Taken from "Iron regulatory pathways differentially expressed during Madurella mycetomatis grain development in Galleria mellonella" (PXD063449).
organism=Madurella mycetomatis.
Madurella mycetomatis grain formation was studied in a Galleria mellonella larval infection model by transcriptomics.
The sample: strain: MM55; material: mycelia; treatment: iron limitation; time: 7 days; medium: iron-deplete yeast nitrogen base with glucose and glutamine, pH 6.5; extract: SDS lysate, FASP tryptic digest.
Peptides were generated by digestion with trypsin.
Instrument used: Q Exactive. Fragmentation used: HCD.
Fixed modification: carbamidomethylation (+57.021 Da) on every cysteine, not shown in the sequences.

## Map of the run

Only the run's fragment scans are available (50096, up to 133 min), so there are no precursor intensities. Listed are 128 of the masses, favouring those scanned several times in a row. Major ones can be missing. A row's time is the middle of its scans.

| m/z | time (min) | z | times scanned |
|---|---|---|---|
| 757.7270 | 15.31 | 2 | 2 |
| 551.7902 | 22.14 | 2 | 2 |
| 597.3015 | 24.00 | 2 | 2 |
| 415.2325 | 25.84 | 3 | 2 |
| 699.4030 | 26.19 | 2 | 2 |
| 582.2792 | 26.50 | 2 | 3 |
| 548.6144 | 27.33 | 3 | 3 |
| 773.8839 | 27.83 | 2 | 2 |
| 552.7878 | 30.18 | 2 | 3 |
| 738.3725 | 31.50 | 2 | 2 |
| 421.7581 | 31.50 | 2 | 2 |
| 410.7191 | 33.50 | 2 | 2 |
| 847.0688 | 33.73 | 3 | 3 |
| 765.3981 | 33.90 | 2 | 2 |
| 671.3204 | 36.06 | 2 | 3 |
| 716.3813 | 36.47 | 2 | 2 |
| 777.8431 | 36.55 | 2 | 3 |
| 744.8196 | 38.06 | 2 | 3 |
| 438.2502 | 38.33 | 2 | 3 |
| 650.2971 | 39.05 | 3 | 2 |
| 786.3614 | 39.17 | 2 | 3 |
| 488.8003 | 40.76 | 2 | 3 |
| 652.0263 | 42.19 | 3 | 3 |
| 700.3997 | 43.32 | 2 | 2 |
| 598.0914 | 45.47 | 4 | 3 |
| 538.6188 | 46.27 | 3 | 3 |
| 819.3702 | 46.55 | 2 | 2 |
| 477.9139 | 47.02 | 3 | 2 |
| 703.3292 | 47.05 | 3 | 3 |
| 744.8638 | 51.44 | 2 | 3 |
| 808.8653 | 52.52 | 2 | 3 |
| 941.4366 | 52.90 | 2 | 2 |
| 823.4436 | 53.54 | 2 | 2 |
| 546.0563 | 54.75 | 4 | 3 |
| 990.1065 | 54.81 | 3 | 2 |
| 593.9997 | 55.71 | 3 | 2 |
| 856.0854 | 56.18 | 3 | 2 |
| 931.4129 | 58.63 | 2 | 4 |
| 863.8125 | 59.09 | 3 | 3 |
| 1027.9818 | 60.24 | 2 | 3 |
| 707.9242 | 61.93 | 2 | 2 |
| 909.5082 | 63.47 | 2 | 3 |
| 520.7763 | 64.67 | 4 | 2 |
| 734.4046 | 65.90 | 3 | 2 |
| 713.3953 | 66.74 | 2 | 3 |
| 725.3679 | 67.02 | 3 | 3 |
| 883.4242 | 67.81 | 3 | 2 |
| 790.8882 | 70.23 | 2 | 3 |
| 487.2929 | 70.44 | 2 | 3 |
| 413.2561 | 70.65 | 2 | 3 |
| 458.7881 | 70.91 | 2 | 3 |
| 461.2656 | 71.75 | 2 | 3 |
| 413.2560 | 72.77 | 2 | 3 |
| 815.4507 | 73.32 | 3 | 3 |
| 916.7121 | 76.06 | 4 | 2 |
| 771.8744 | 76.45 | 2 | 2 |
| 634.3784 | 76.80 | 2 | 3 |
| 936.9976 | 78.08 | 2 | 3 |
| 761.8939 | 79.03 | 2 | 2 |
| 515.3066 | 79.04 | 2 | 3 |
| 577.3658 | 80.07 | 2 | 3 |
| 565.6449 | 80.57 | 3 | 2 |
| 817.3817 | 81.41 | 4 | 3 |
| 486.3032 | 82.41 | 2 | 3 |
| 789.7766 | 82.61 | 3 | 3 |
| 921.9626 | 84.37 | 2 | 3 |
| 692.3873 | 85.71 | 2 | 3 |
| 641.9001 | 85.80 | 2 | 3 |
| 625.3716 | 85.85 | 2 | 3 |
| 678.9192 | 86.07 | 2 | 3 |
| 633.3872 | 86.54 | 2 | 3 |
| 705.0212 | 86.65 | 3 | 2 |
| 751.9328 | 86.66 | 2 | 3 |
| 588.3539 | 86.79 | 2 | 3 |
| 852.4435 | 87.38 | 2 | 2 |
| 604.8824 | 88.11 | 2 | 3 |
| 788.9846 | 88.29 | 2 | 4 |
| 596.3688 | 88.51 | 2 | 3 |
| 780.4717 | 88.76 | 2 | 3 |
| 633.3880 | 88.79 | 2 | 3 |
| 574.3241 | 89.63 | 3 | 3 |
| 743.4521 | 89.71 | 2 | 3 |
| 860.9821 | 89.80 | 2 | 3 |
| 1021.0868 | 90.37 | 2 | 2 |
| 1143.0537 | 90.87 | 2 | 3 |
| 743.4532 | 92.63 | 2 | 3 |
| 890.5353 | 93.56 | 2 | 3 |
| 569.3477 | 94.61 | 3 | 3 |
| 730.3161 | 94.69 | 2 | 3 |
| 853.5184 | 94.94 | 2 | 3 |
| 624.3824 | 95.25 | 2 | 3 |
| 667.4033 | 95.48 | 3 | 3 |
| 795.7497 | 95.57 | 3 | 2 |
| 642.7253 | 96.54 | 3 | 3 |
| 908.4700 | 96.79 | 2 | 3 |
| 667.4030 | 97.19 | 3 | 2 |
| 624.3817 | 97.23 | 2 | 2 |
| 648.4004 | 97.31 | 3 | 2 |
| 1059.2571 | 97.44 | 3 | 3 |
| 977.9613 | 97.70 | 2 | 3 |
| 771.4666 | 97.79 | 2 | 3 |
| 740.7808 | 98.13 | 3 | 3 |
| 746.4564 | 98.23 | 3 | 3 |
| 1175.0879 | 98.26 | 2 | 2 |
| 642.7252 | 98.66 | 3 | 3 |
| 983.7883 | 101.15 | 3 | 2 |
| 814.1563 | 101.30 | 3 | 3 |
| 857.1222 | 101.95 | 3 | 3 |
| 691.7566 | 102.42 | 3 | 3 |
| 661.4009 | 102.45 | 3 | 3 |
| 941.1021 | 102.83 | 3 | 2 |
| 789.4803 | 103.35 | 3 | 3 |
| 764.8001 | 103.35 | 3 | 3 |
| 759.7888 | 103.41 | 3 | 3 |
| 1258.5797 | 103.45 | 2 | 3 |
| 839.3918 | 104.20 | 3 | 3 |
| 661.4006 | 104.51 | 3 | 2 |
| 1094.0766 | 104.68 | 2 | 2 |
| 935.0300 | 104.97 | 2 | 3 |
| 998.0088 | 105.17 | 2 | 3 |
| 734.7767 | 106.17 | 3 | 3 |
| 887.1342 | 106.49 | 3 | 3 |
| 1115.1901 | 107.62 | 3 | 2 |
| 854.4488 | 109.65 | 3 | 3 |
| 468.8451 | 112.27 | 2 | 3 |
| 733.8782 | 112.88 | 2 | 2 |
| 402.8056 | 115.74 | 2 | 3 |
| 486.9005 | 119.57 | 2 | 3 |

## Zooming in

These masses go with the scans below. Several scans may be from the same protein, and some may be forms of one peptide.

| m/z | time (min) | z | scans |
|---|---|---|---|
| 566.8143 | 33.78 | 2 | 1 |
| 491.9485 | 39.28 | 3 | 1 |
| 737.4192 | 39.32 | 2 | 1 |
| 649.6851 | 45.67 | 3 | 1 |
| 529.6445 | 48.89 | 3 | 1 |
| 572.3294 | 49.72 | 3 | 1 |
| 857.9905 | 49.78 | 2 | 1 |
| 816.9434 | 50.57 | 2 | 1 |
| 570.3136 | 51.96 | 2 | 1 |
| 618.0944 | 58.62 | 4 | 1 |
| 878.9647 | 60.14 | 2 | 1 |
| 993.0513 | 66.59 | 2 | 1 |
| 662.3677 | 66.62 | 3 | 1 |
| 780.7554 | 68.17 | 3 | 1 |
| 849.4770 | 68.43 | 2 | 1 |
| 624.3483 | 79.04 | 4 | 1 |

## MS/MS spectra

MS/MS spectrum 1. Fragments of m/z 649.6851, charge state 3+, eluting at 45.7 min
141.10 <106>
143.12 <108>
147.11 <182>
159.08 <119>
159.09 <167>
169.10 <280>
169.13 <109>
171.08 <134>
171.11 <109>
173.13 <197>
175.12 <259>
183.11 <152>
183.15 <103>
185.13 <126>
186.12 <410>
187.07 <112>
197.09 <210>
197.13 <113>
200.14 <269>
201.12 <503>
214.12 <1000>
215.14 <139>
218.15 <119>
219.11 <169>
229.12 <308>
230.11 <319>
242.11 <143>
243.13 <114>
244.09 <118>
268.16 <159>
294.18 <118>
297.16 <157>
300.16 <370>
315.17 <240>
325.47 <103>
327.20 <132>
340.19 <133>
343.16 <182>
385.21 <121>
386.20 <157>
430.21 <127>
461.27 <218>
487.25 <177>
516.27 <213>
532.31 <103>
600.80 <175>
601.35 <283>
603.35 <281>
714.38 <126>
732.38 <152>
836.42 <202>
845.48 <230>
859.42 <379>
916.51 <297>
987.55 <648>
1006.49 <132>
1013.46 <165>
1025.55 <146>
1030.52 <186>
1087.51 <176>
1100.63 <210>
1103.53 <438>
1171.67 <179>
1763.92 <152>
Peak annotations: {"147.11": "y1", "218.15": "y2", "461.27": "y4", "532.31": "y5", "603.35": "y6", "732.38": "y7", "845.48": "y8", "916.51": "y9", "987.55": "y10", "1100.63": "y11", "1171.67": "y12", "214.12": "b2", "200.14": "y2-H2O", "201.12": "y2-NH3", "315.17": "y3-H2O", "714.38": "y7-H2O", "197.09": "b2-NH3", "186.12": "a2", "327.20": "int(AIAA)", "385.21": "int(AALE)", "386.20": "int(AAKD)"}
ID: VNVTSSSTAIAALEAAKDAK, 0.98
From: Fructose-bisphosphate aldolase (MMYC01_201349, G0Z837)

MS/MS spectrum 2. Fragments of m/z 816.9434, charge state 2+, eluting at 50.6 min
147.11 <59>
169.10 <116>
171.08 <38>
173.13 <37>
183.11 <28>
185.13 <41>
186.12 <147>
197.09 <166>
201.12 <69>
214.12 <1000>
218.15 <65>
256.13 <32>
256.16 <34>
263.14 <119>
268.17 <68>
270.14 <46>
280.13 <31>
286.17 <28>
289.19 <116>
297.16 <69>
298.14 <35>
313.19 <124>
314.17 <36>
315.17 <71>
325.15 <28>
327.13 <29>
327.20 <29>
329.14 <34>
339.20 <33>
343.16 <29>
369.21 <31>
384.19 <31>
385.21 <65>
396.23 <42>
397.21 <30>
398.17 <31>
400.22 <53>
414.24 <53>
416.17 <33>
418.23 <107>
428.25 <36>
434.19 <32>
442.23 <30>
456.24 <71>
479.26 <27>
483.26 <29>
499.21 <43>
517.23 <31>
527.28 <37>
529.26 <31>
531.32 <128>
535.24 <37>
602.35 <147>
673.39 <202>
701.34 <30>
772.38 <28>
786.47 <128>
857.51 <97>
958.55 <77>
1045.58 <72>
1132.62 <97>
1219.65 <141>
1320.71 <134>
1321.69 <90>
Compared with scan 1, the neutral mass is about 314.16 Da lighter. Shared peaks include scan 1's b2, y1 and y2. Moved by the same mass: scan 1's y6 to 289.19 (y3 here), y7 to 418.23 (y4 here), y8 to 531.32 (y5 here), y9 to 602.35 (y6 here), y10 to 673.39 (y7 here).
Peak annotations: {"147.11": "y1", "218.15": "y2", "289.19": "y3", "418.23": "y4", "531.32": "y5", "602.35": "y6", "673.39": "y7", "786.47": "y8", "857.51": "y9", "958.55": "y10", "1045.58": "y11", "1132.62": "y12", "1219.65": "y13", "1320.71": "y14", "214.12": "b2", "313.19": "b3", "414.24": "b4", "201.12": "y2-NH3", "400.22": "y4-H2O", "197.09": "b2-NH3", "396.23": "b4-H2O", "397.21": "b4-NH3", "483.26": "b5-H2O", "186.12": "a2", "185.13": "int(AI)", "256.16": "int(AIA)", "268.17": "int(TAI-H2O)", "286.17": "int(TAI)", "297.16": "int(NVT-H2O)", "314.17": "int(ALE)", "315.17": "int(NVT)", "327.20": "int(AIAA)", "385.21": "int(AALE)"}
ID: VNVTSSSTAIAALEAAK, 0.99
From: Fructose-bisphosphate aldolase (MMYC01_201349, G0Z837)

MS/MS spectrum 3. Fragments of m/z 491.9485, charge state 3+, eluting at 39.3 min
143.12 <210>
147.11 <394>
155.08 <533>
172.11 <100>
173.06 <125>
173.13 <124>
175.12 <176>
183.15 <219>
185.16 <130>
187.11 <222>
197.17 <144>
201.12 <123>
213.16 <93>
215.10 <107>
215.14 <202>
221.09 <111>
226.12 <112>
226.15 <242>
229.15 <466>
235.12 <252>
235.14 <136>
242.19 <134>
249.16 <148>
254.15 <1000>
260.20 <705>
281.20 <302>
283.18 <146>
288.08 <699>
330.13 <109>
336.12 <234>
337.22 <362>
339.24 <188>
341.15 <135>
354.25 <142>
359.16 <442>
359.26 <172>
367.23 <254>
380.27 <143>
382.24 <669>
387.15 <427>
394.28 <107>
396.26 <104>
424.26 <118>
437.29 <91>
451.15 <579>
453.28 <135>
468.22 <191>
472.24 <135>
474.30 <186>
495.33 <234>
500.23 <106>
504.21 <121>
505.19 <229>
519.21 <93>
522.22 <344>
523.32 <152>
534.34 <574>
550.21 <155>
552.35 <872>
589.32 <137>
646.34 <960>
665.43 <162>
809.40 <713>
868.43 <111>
Peak annotations: {"147.11": "y1", "260.20": "y2", "359.26": "y3", "474.30": "y4", "589.32": "y5", "646.34": "y6", "809.40": "y7", "396.26": "b4", "453.28": "b5", "552.35": "b6", "665.43": "b7", "242.19": "y2-H2O", "281.20": "b3-H2O", "534.34": "b6-H2O", "143.12": "a2", "254.15": "int(PGV)", "283.18": "int(KPG)", "288.08": "int(GDD)", "330.13": "int(DDV)", "336.12": "int(YGD)", "339.24": "int(LKP)", "367.23": "int(PGVI)", "382.24": "int(KPGV)", "387.15": "int(GDDV)", "451.15": "int(YGDD)"}
ID: GLKPGVIYGDDVLK, 0.99
From: Fructose-bisphosphate aldolase (MMYC01_201349, G0Z837)

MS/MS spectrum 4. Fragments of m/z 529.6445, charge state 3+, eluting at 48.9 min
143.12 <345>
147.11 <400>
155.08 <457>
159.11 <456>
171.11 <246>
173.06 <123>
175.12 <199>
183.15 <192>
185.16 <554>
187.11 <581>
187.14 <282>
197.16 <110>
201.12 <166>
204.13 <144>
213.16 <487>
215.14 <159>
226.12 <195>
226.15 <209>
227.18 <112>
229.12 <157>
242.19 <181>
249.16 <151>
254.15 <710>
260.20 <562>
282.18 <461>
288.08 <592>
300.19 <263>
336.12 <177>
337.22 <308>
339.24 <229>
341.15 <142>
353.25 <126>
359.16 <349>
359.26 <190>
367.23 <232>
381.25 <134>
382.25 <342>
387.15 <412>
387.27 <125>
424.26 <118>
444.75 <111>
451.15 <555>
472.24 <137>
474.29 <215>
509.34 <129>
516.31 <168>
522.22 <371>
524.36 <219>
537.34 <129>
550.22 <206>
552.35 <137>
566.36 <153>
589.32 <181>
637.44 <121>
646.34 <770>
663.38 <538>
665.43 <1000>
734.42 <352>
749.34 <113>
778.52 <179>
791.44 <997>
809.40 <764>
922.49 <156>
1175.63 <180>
Compared with scan 3, this peptide measures about 113.09 Da heavier. Recurring here: that scan's y1, y2, y3, y4, y5, y6 and y7. Moved by the same mass: that scan's b4 to 509.34 (b5 here), b5 to 566.36 (b6 here), b6 to 665.43 (b7 here), b7 to 778.52 (b8 here).
Peak annotations: {"147.11": "y1", "260.20": "y2", "359.26": "y3", "474.29": "y4", "589.32": "y5", "646.34": "y6", "809.40": "y7", "922.49": "y8", "1175.63": "y11", "171.11": "b2", "509.34": "b5", "566.36": "b6", "665.43": "b7", "778.52": "b8", "242.19": "y2-H2O", "381.25": "b8-NH3^2", "143.12": "a2", "637.44": "a7", "254.15": "int(PGV)", "288.08": "int(GDD)", "336.12": "int(YGD)", "339.24": "int(LKP)", "367.23": "int(PGVI)", "382.25": "int(KPGV)", "387.15": "int(GDDV)", "451.15": "int(YGDD)"}
ID: LGLKPGVIYGDDVLK, 0.99
From: Fructose-bisphosphate aldolase (MMYC01_201349, G0Z837)

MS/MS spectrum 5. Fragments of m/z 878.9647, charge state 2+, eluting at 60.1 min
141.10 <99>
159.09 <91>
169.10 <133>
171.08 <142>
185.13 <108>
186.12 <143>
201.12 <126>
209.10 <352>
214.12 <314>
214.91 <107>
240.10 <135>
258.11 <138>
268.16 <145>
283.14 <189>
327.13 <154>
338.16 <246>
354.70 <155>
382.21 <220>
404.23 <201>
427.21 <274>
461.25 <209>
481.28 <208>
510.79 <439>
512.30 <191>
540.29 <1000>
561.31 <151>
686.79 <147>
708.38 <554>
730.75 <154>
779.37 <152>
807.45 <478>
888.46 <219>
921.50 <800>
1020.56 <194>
Peak annotations: {"209.10": "b2", "427.21": "b4", "540.29": "b5", "708.38": "b7", "807.45": "b8", "921.50": "b9", "461.25": "b9^2", "1020.56": "b10", "510.79": "b10^2", "561.31": "b11^2", "185.13": "y2-H2O", "338.16": "b3-H2O", "141.10": "int(PA-CO)", "169.10": "int(PA)", "186.12": "int(VN-CO)", "201.12": "int(VT)", "214.12": "int(VN)", "268.16": "int(PAV)", "382.21": "int(PAVN)", "481.28": "int(PAVNV)"}
ID: HAFALPAVNVTSSSTAIA, 0.90
From: Fructose-bisphosphate aldolase (MMYC01_201349, G0Z837)

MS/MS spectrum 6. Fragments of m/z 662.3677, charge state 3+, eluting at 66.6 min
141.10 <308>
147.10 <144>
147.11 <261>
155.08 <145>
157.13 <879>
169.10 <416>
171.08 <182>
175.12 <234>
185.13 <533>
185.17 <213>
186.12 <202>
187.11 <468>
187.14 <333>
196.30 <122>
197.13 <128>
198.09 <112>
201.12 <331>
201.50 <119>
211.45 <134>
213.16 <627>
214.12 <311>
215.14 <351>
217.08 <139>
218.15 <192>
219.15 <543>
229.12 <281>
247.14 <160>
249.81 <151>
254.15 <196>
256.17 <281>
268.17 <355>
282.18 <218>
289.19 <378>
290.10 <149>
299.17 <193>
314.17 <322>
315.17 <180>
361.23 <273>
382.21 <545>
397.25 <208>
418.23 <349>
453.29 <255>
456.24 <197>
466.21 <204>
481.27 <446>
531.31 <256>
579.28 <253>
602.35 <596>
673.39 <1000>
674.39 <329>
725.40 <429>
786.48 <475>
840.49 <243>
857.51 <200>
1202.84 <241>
Relative to scan 2, this peptide measures about 352.21 Da heavier. Shared peaks include that scan's y2, y3, y4, y5, y6, y7, y8 and y9.
Peak annotations: {"147.11": "y1", "218.15": "y2", "289.19": "y3", "418.23": "y4", "531.31": "y5", "602.35": "y6", "673.39": "y7", "786.48": "y8", "857.51": "y9", "185.13": "b2", "282.18": "b3", "201.12": "y2-NH3", "157.13": "a2", "256.17": "int(AIA)", "268.17": "int(PAV)", "314.17": "int(ALE)", "315.17": "int(NVT)", "382.21": "int(PAVN)", "481.27": "int(PAVNV)"}
ID: ALPAVNVTSSSTAIAALEAAK, 0.99
From: Fructose-bisphosphate aldolase (MMYC01_201349, G0Z837)

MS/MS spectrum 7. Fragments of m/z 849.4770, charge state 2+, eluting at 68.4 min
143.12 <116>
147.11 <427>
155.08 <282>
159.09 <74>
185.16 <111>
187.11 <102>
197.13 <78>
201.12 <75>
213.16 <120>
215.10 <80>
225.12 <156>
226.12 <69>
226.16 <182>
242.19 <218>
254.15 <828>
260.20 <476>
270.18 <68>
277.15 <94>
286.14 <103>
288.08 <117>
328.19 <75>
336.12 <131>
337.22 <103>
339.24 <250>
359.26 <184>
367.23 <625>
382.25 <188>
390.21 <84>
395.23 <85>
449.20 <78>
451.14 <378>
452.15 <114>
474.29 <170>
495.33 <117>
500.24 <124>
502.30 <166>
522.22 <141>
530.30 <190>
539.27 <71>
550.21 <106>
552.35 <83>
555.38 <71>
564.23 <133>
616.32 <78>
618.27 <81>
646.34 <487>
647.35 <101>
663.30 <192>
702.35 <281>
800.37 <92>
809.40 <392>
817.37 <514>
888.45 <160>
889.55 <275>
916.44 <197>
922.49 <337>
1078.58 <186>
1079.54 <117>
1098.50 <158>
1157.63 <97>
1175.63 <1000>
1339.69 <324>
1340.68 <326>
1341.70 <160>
Compared with scan 4, the neutral mass is about 111.03 Da heavier. Shared peaks include scan 4's y1, y2, y3, y4, y6, y7, y8 and y11. Moved by the same mass: that scan's b8 to 889.55 (b9 here).
Peak annotations: {"147.11": "y1", "260.20": "y2", "359.26": "y3", "474.29": "y4", "646.34": "y6", "809.40": "y7", "922.49": "y8", "1078.58": "y10", "1175.63": "y11", "225.12": "b2", "395.23": "b4", "889.55": "b9", "1339.69": "b13", "242.19": "y2-H2O", "1157.63": "y11-H2O", "197.13": "a2", "254.15": "a3", "367.23": "a4", "155.08": "int(PG)", "185.16": "int(VI-CO)", "187.11": "int(DV-CO)", "213.16": "int(VI)", "215.10": "int(DV)", "226.16": "int(KP)", "270.18": "int(GVI)", "277.15": "int(IY)", "288.08": "int(GDD)", "328.19": "int(DVL)", "336.12": "int(YGD)", "339.24": "int(LKP)", "382.25": "int(KPGV)", "449.20": "int(IYGD)", "451.14": "int(YGDD)", "530.30": "int(PGVIY)", "1340.68": "b13 iso1"}
ID: [Gln->pyro-Glu]-QLGLKPGVIYGDDVLK, 0.99
From: Fructose-bisphosphate aldolase (MMYC01_201349, G0Z837)

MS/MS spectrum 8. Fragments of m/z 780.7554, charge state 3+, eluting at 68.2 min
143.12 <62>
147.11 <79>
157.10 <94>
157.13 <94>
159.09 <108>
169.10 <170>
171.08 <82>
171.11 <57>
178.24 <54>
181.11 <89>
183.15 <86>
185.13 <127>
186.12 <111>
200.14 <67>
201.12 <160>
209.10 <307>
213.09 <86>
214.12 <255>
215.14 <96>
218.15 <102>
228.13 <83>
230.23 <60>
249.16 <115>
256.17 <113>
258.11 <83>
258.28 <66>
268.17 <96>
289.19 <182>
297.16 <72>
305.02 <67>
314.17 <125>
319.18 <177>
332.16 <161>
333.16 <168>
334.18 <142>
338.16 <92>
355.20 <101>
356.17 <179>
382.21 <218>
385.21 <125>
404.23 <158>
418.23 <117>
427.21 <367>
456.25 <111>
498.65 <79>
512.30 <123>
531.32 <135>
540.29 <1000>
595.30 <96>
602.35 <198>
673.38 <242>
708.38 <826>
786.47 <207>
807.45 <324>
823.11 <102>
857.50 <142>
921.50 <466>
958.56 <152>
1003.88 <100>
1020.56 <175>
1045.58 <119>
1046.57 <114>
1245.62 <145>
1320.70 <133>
Against scan 6, the neutral mass is about 355.16 Da heavier. The peaks in common include that scan's y2, y3, y4, y5, y6, y7, y8 and y9. Shifted by that mass: scan 6's b2 to 540.29 (b5 here).
Peak annotations: {"147.11": "y1", "218.15": "y2", "289.19": "y3", "418.23": "y4", "531.32": "y5", "602.35": "y6", "673.38": "y7", "786.47": "y8", "857.50": "y9", "958.56": "y10", "1045.58": "y11", "1320.70": "y14", "209.10": "b2", "356.17": "b3", "427.21": "b4", "540.29": "b5", "319.18": "b6^2", "708.38": "b7", "807.45": "b8", "404.23": "b8^2", "921.50": "b9", "1020.56": "b10", "200.14": "y2-H2O", "201.12": "y2-NH3", "338.16": "b3-H2O", "181.11": "a2", "512.30": "a5", "143.12": "int(AV-CO)", "157.13": "int(AL-CO)", "169.10": "int(PA)", "171.11": "int(AV)", "185.13": "int(AL)", "186.12": "int(VN-CO)", "214.12": "int(VN)", "256.17": "int(AIA)", "268.17": "int(PAV)", "314.17": "int(ALE)", "382.21": "int(PAVN)", "385.21": "int(AALE)"}
ID: HAFALPAVNVTSSSTAIAALEAAK, 0.99
From: Fructose-bisphosphate aldolase (MMYC01_201349, G0Z837)

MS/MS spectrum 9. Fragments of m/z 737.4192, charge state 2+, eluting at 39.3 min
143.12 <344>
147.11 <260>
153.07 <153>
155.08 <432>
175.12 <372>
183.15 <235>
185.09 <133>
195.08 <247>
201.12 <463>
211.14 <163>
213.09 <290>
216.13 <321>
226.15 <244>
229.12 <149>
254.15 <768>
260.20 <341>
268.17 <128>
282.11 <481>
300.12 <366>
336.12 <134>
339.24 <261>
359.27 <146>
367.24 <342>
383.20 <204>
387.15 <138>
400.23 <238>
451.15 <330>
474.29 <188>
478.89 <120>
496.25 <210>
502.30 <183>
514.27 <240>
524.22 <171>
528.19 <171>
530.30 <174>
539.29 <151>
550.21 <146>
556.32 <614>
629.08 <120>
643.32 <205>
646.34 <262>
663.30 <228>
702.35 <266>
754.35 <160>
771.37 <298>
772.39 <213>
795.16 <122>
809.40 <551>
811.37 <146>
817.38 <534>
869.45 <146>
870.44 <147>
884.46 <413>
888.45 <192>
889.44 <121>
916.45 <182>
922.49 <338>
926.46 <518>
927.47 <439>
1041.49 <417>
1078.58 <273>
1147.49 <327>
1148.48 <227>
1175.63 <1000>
The same neutral mass as scan 3, at another charge and at about the same time. The peaks in common include that scan's y1, y2, y3, y4, y6 and y7.
Peak annotations: {"147.11": "y1", "260.20": "y2", "359.27": "y3", "474.29": "y4", "646.34": "y6", "809.40": "y7", "922.49": "y8", "1078.58": "y10", "1175.63": "y11", "143.12": "a2", "254.15": "int(PGV)", "336.12": "int(YGD)", "339.24": "int(LKP)", "367.24": "int(PGVI)", "387.15": "int(GDDV)", "451.15": "int(YGDD)", "530.30": "int(PGVIY)"}
ID: GLKPGVIYGDDVLK, 0.99
From: Fructose-bisphosphate aldolase (MMYC01_201349, G0Z837)

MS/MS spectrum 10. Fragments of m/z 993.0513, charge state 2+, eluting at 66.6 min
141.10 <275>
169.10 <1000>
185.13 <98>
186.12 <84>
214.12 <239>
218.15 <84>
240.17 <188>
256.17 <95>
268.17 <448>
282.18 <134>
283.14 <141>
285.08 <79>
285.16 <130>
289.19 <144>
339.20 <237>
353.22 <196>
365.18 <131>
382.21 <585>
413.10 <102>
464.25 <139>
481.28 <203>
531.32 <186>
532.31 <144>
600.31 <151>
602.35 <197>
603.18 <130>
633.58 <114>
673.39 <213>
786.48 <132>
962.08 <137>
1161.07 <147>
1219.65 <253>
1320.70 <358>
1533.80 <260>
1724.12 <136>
Same neutral mass as scan 6, at another charge and at about the same time. Recurring here: that scan's b2, b3, y2, y3, y5, y6, y7 and y8.
Peak annotations: {"218.15": "y2", "289.19": "y3", "531.32": "y5", "602.35": "y6", "673.39": "y7", "786.48": "y8", "1219.65": "y13", "1320.70": "y14", "1533.80": "y16", "185.13": "b2", "282.18": "b3", "353.22": "b4", "256.17": "int(AIA)", "268.17": "int(PAV)", "285.16": "int(AVN)", "382.21": "int(PAVN)", "481.28": "int(PAVNV)"}
ID: ALPAVNVTSSSTAIAALEAAK, 0.99
From: Fructose-bisphosphate aldolase (MMYC01_201349, G0Z837)

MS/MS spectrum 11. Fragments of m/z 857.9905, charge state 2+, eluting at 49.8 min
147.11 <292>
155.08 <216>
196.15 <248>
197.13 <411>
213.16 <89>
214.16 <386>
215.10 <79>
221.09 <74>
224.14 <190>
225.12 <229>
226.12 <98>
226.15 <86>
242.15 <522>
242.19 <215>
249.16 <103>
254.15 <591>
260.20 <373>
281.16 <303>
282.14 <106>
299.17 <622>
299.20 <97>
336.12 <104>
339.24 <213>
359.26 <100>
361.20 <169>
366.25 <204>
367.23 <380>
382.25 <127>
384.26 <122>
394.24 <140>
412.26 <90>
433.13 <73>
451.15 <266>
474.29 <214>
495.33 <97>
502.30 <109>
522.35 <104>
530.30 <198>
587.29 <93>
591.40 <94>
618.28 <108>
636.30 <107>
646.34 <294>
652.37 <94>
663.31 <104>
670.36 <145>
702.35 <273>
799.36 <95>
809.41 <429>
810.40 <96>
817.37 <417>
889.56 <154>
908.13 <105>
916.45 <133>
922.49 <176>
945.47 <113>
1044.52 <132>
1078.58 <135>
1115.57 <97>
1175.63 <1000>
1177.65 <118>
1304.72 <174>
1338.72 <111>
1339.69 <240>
Relative to scan 7, this peptide measures about 17.03 Da heavier. Recurring here: that scan's y2, y3, y4, y6, y7, y8, y10 and y11. Moved by the same mass: scan 7's b2 to 242.15, b4 to 412.26.
Peak annotations: {"147.11": "y1", "260.20": "y2", "359.26": "y3", "474.29": "y4", "646.34": "y6", "809.41": "y7", "922.49": "y8", "1078.58": "y10", "1175.63": "y11", "652.37": "y12^2", "242.15": "b2", "299.17": "b3", "412.26": "b4", "242.19": "y2-H2O", "224.14": "b2-H2O", "225.12": "b2-NH3", "281.16": "b3-H2O", "282.14": "b3-NH3", "394.24": "b4-H2O", "1338.72": "b13-H2O", "1339.69": "b13-NH3", "214.16": "a2", "384.26": "a4", "155.08": "int(PG)", "213.16": "int(VI)", "215.10": "int(DV)", "221.09": "int(YG)", "226.15": "int(KP)", "254.15": "int(PGV)", "336.12": "int(YGD)", "339.24": "int(LKP)", "367.23": "int(PGVI)", "382.25": "int(KPGV)", "451.15": "int(YGDD)", "530.30": "int(PGVIY)"}
ID: QLGLKPGVIYGDDVLK, 0.99
From: Fructose-bisphosphate aldolase (MMYC01_201349, G0Z837)

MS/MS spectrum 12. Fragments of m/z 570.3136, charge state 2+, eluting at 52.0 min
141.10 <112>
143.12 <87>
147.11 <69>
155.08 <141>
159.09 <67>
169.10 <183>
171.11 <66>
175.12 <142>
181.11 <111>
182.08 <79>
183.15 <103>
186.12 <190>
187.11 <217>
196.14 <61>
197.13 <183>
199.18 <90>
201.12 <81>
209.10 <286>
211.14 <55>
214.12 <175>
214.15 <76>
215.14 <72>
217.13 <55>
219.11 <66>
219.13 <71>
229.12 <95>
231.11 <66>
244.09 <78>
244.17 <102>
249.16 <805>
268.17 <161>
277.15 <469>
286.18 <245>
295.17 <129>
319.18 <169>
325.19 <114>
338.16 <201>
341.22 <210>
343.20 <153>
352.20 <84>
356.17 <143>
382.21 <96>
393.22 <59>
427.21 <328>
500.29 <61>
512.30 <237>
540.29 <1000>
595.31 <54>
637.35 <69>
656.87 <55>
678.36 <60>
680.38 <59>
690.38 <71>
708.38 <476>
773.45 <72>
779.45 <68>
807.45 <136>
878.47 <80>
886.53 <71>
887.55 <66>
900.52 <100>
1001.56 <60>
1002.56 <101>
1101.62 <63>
Relative to scan 5, the neutral mass is about 617.30 Da lighter. The peaks in common include that scan's b2, b4, b5, b7 and b8.
Peak annotations: {"219.13": "y2", "1002.56": "y10", "209.10": "b2", "356.17": "b3", "427.21": "b4", "540.29": "b5", "637.35": "b6", "319.18": "b6^2", "708.38": "b7", "807.45": "b8", "201.12": "y2-H2O", "338.16": "b3-H2O", "181.11": "a2", "512.30": "a5", "680.38": "a7", "779.45": "a8", "268.17": "int(PAV)", "382.21": "int(PAVN)"}
ID: HAFALPAVNVT, 0.99
From: Fructose-bisphosphate aldolase (MMYC01_201349, G0Z837)

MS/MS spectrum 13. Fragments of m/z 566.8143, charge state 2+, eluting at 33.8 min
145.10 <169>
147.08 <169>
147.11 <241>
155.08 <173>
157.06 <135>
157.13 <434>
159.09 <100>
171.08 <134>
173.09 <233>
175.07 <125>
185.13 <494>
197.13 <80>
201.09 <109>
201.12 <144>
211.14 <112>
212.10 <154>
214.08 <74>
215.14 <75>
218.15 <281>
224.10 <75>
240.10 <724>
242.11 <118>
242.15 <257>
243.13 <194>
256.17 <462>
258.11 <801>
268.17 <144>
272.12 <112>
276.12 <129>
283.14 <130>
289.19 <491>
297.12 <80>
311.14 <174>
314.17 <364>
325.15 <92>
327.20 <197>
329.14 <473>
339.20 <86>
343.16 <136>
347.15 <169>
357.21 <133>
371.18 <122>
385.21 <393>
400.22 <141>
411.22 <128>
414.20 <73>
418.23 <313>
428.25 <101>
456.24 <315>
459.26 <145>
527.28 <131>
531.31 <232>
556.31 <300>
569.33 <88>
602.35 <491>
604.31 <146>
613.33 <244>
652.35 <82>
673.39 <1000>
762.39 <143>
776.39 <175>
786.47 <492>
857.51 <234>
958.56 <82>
Against scan 2, the neutral mass is about 500.26 Da lighter. Recurring here: that scan's y3, y4, y5, y6, y7, y8, y9 and y10.
Peak annotations: {"147.11": "y1", "218.15": "y2", "289.19": "y3", "418.23": "y4", "531.31": "y5", "602.35": "y6", "673.39": "y7", "786.47": "y8", "857.51": "y9", "958.56": "y10", "175.07": "b2", "276.12": "b3", "347.15": "b4", "201.12": "y2-NH3", "400.22": "y4-H2O", "157.06": "b2-H2O", "258.11": "b3-H2O", "329.14": "b4-H2O", "147.08": "a2", "145.10": "int(TA-CO)", "155.08": "int(TA-H2O)", "157.13": "int(AI-CO)", "173.09": "int(TA)", "185.13": "int(AI)", "201.09": "int(EA)", "215.14": "int(LE-CO)", "243.13": "int(LE)", "256.17": "int(AIA)", "272.12": "int(EAA)", "314.17": "int(ALE)", "327.20": "int(AIAA)", "357.21": "int(TAIA)", "385.21": "int(AALE)"}
ID: SSTAIAALEAAK, 0.99
From: Fructose-bisphosphate aldolase (MMYC01_201349, G0Z837)

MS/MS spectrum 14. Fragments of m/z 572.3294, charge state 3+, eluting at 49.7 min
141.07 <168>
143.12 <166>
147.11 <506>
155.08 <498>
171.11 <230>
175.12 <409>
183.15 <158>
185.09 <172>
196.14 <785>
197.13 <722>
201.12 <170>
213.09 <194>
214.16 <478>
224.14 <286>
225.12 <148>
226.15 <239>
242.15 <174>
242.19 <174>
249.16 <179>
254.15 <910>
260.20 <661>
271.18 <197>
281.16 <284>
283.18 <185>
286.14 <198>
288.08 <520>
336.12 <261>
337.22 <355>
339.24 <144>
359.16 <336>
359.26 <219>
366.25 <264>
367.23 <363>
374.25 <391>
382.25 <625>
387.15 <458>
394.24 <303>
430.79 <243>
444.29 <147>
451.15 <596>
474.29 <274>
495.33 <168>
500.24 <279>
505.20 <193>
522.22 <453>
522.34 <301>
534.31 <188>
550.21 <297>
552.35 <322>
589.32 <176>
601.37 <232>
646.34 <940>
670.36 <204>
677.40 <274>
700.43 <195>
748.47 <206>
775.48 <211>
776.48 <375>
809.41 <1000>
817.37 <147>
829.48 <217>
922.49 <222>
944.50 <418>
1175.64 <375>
Same neutral mass as scan 11, at another charge and at about the same time. Shared peaks include scan 11's y1, y2, y3, y4, y6, y7, y8 and y11.
Peak annotations: {"147.11": "y1", "260.20": "y2", "359.26": "y3", "474.29": "y4", "589.32": "y5", "646.34": "y6", "809.41": "y7", "922.49": "y8", "1175.64": "y11", "242.15": "b2", "242.19": "y2-H2O", "224.14": "b2-H2O", "225.12": "b2-NH3", "281.16": "b3-H2O", "394.24": "b4-H2O", "522.34": "b5-H2O", "677.40": "b7-NH3", "775.48": "b8-H2O", "670.36": "b13-NH3^2", "214.16": "a2", "271.18": "a3", "254.15": "int(PGV)", "283.18": "int(KPG)", "288.08": "int(GDD)", "336.12": "int(YGD)", "339.24": "int(LKP)", "367.23": "int(PGVI)", "382.25": "int(KPGV)", "387.15": "int(GDDV)", "451.15": "int(YGDD)"}
ID: QLGLKPGVIYGDDVLK, 0.99
From: Fructose-bisphosphate aldolase (MMYC01_201349, G0Z837)

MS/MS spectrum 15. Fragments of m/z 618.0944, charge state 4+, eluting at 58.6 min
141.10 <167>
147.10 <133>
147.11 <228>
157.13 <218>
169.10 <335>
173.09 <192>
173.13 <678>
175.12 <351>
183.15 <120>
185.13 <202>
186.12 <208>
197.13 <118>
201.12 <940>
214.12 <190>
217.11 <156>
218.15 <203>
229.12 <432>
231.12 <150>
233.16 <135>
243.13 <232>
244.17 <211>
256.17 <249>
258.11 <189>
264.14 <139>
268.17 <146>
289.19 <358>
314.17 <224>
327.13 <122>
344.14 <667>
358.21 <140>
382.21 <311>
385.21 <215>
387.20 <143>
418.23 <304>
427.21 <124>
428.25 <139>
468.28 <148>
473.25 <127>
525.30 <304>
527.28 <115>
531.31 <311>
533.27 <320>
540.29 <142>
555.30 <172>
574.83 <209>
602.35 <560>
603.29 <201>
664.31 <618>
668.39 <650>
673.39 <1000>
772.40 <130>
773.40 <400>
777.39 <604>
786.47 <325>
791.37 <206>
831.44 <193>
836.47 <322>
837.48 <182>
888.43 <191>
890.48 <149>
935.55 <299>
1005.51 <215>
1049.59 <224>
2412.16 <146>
Peak annotations: {"147.11": "y1", "218.15": "y2", "289.19": "y3", "418.23": "y4", "531.31": "y5", "602.35": "y6", "673.39": "y7", "786.47": "y8", "555.30": "b5", "668.39": "b6", "836.47": "b8", "935.55": "b9", "468.28": "b9^2", "1049.59": "b10", "525.30": "b10^2", "574.83": "b11^2", "201.12": "y2-NH3", "256.17": "int(AIA)", "268.17": "int(PAV)", "314.17": "int(ALE)", "382.21": "int(PAVN)", "385.21": "int(AALE)", "427.21": "int(HAFA)"}
ID: KHAFALPAVNVTSSSTAIAALEAAK via the M+1 peak, 0.99
From: Fructose-bisphosphate aldolase (MMYC01_201349, G0Z837)

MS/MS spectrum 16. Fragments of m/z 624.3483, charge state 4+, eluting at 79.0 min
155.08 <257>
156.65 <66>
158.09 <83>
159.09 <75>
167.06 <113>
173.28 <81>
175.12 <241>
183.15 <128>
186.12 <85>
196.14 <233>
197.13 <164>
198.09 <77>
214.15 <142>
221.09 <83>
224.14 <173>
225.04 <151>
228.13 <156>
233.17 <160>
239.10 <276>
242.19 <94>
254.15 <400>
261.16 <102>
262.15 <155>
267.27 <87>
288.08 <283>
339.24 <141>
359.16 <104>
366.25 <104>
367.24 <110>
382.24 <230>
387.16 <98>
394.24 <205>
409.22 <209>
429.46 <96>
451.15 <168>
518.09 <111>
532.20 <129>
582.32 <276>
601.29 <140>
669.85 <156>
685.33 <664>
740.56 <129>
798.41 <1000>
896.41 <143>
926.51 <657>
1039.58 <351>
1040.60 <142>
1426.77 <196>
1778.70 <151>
Peak annotations: {"175.12": "y1", "409.22": "y3", "685.33": "y5", "798.41": "y6", "926.51": "y7", "1039.58": "y8", "158.09": "y1-NH3", "224.14": "b2-H2O", "394.24": "b4-H2O", "669.85": "b13-H2O^2", "214.15": "a2", "155.08": "int(PG)", "221.09": "int(YG)", "233.17": "int(LF-CO)", "242.19": "int(LK)", "254.15": "int(PGV)", "261.16": "int(LF)", "288.08": "int(GDD)", "339.24": "int(LKP)", "367.24": "int(PGVI)", "382.24": "int(KPGV)", "451.15": "int(YGDD)"}
ID: QLGLKPGVIYGDDVLKLFEYAR, 0.90
From: Fructose-bisphosphate aldolase (MMYC01_201349, G0Z837)

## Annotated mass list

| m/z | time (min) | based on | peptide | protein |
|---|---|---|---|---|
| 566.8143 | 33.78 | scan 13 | SSTAIAALEAAK | Fructose-bisphosphate aldolase (G0Z837) |
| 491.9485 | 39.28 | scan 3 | GLKPGVIYGDDVLK | Fructose-bisphosphate aldolase (G0Z837) |
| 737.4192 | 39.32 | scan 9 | GLKPGVIYGDDVLK | Fructose-bisphosphate aldolase (G0Z837) |
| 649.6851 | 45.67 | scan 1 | VNVTSSSTAIAALEAAKDAK | Fructose-bisphosphate aldolase (G0Z837) |
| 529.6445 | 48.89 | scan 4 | LGLKPGVIYGDDVLK | Fructose-bisphosphate aldolase (G0Z837) |
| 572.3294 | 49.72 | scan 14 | QLGLKPGVIYGDDVLK | Fructose-bisphosphate aldolase (G0Z837) |
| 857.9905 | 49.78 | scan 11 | QLGLKPGVIYGDDVLK | Fructose-bisphosphate aldolase (G0Z837) |
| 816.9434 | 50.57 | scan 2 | VNVTSSSTAIAALEAAK | Fructose-bisphosphate aldolase (G0Z837) |
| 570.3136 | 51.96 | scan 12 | HAFALPAVNVT | Fructose-bisphosphate aldolase (G0Z837) |
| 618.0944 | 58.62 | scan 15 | KHAFALPAVNVTSSSTAIAALEAAK via the M+1 peak | Fructose-bisphosphate aldolase (G0Z837) |
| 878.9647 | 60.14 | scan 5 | HAFALPAVNVTSSSTAIA | Fructose-bisphosphate aldolase (G0Z837) |
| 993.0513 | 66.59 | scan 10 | ALPAVNVTSSSTAIAALEAAK | Fructose-bisphosphate aldolase (G0Z837) |
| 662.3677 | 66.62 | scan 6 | ALPAVNVTSSSTAIAALEAAK | Fructose-bisphosphate aldolase (G0Z837) |
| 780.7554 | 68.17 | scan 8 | HAFALPAVNVTSSSTAIAALEAAK | Fructose-bisphosphate aldolase (G0Z837) |
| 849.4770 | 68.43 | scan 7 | [Gln->pyro-Glu]-QLGLKPGVIYGDDVLK | Fructose-bisphosphate aldolase (G0Z837) |
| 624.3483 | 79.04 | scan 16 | QLGLKPGVIYGDDVLKLFEYAR | Fructose-bisphosphate aldolase (G0Z837) |

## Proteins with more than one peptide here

- Scans 1, 2, 3, 4, 5, 6, 7, 8, 9, 10, 11, 12, 13, 14, 15 and 16: 12 peptides of Fructose-bisphosphate aldolase (MMYC01_201349, G0Z837). These scans cover residues 7-56 of its 363 residues.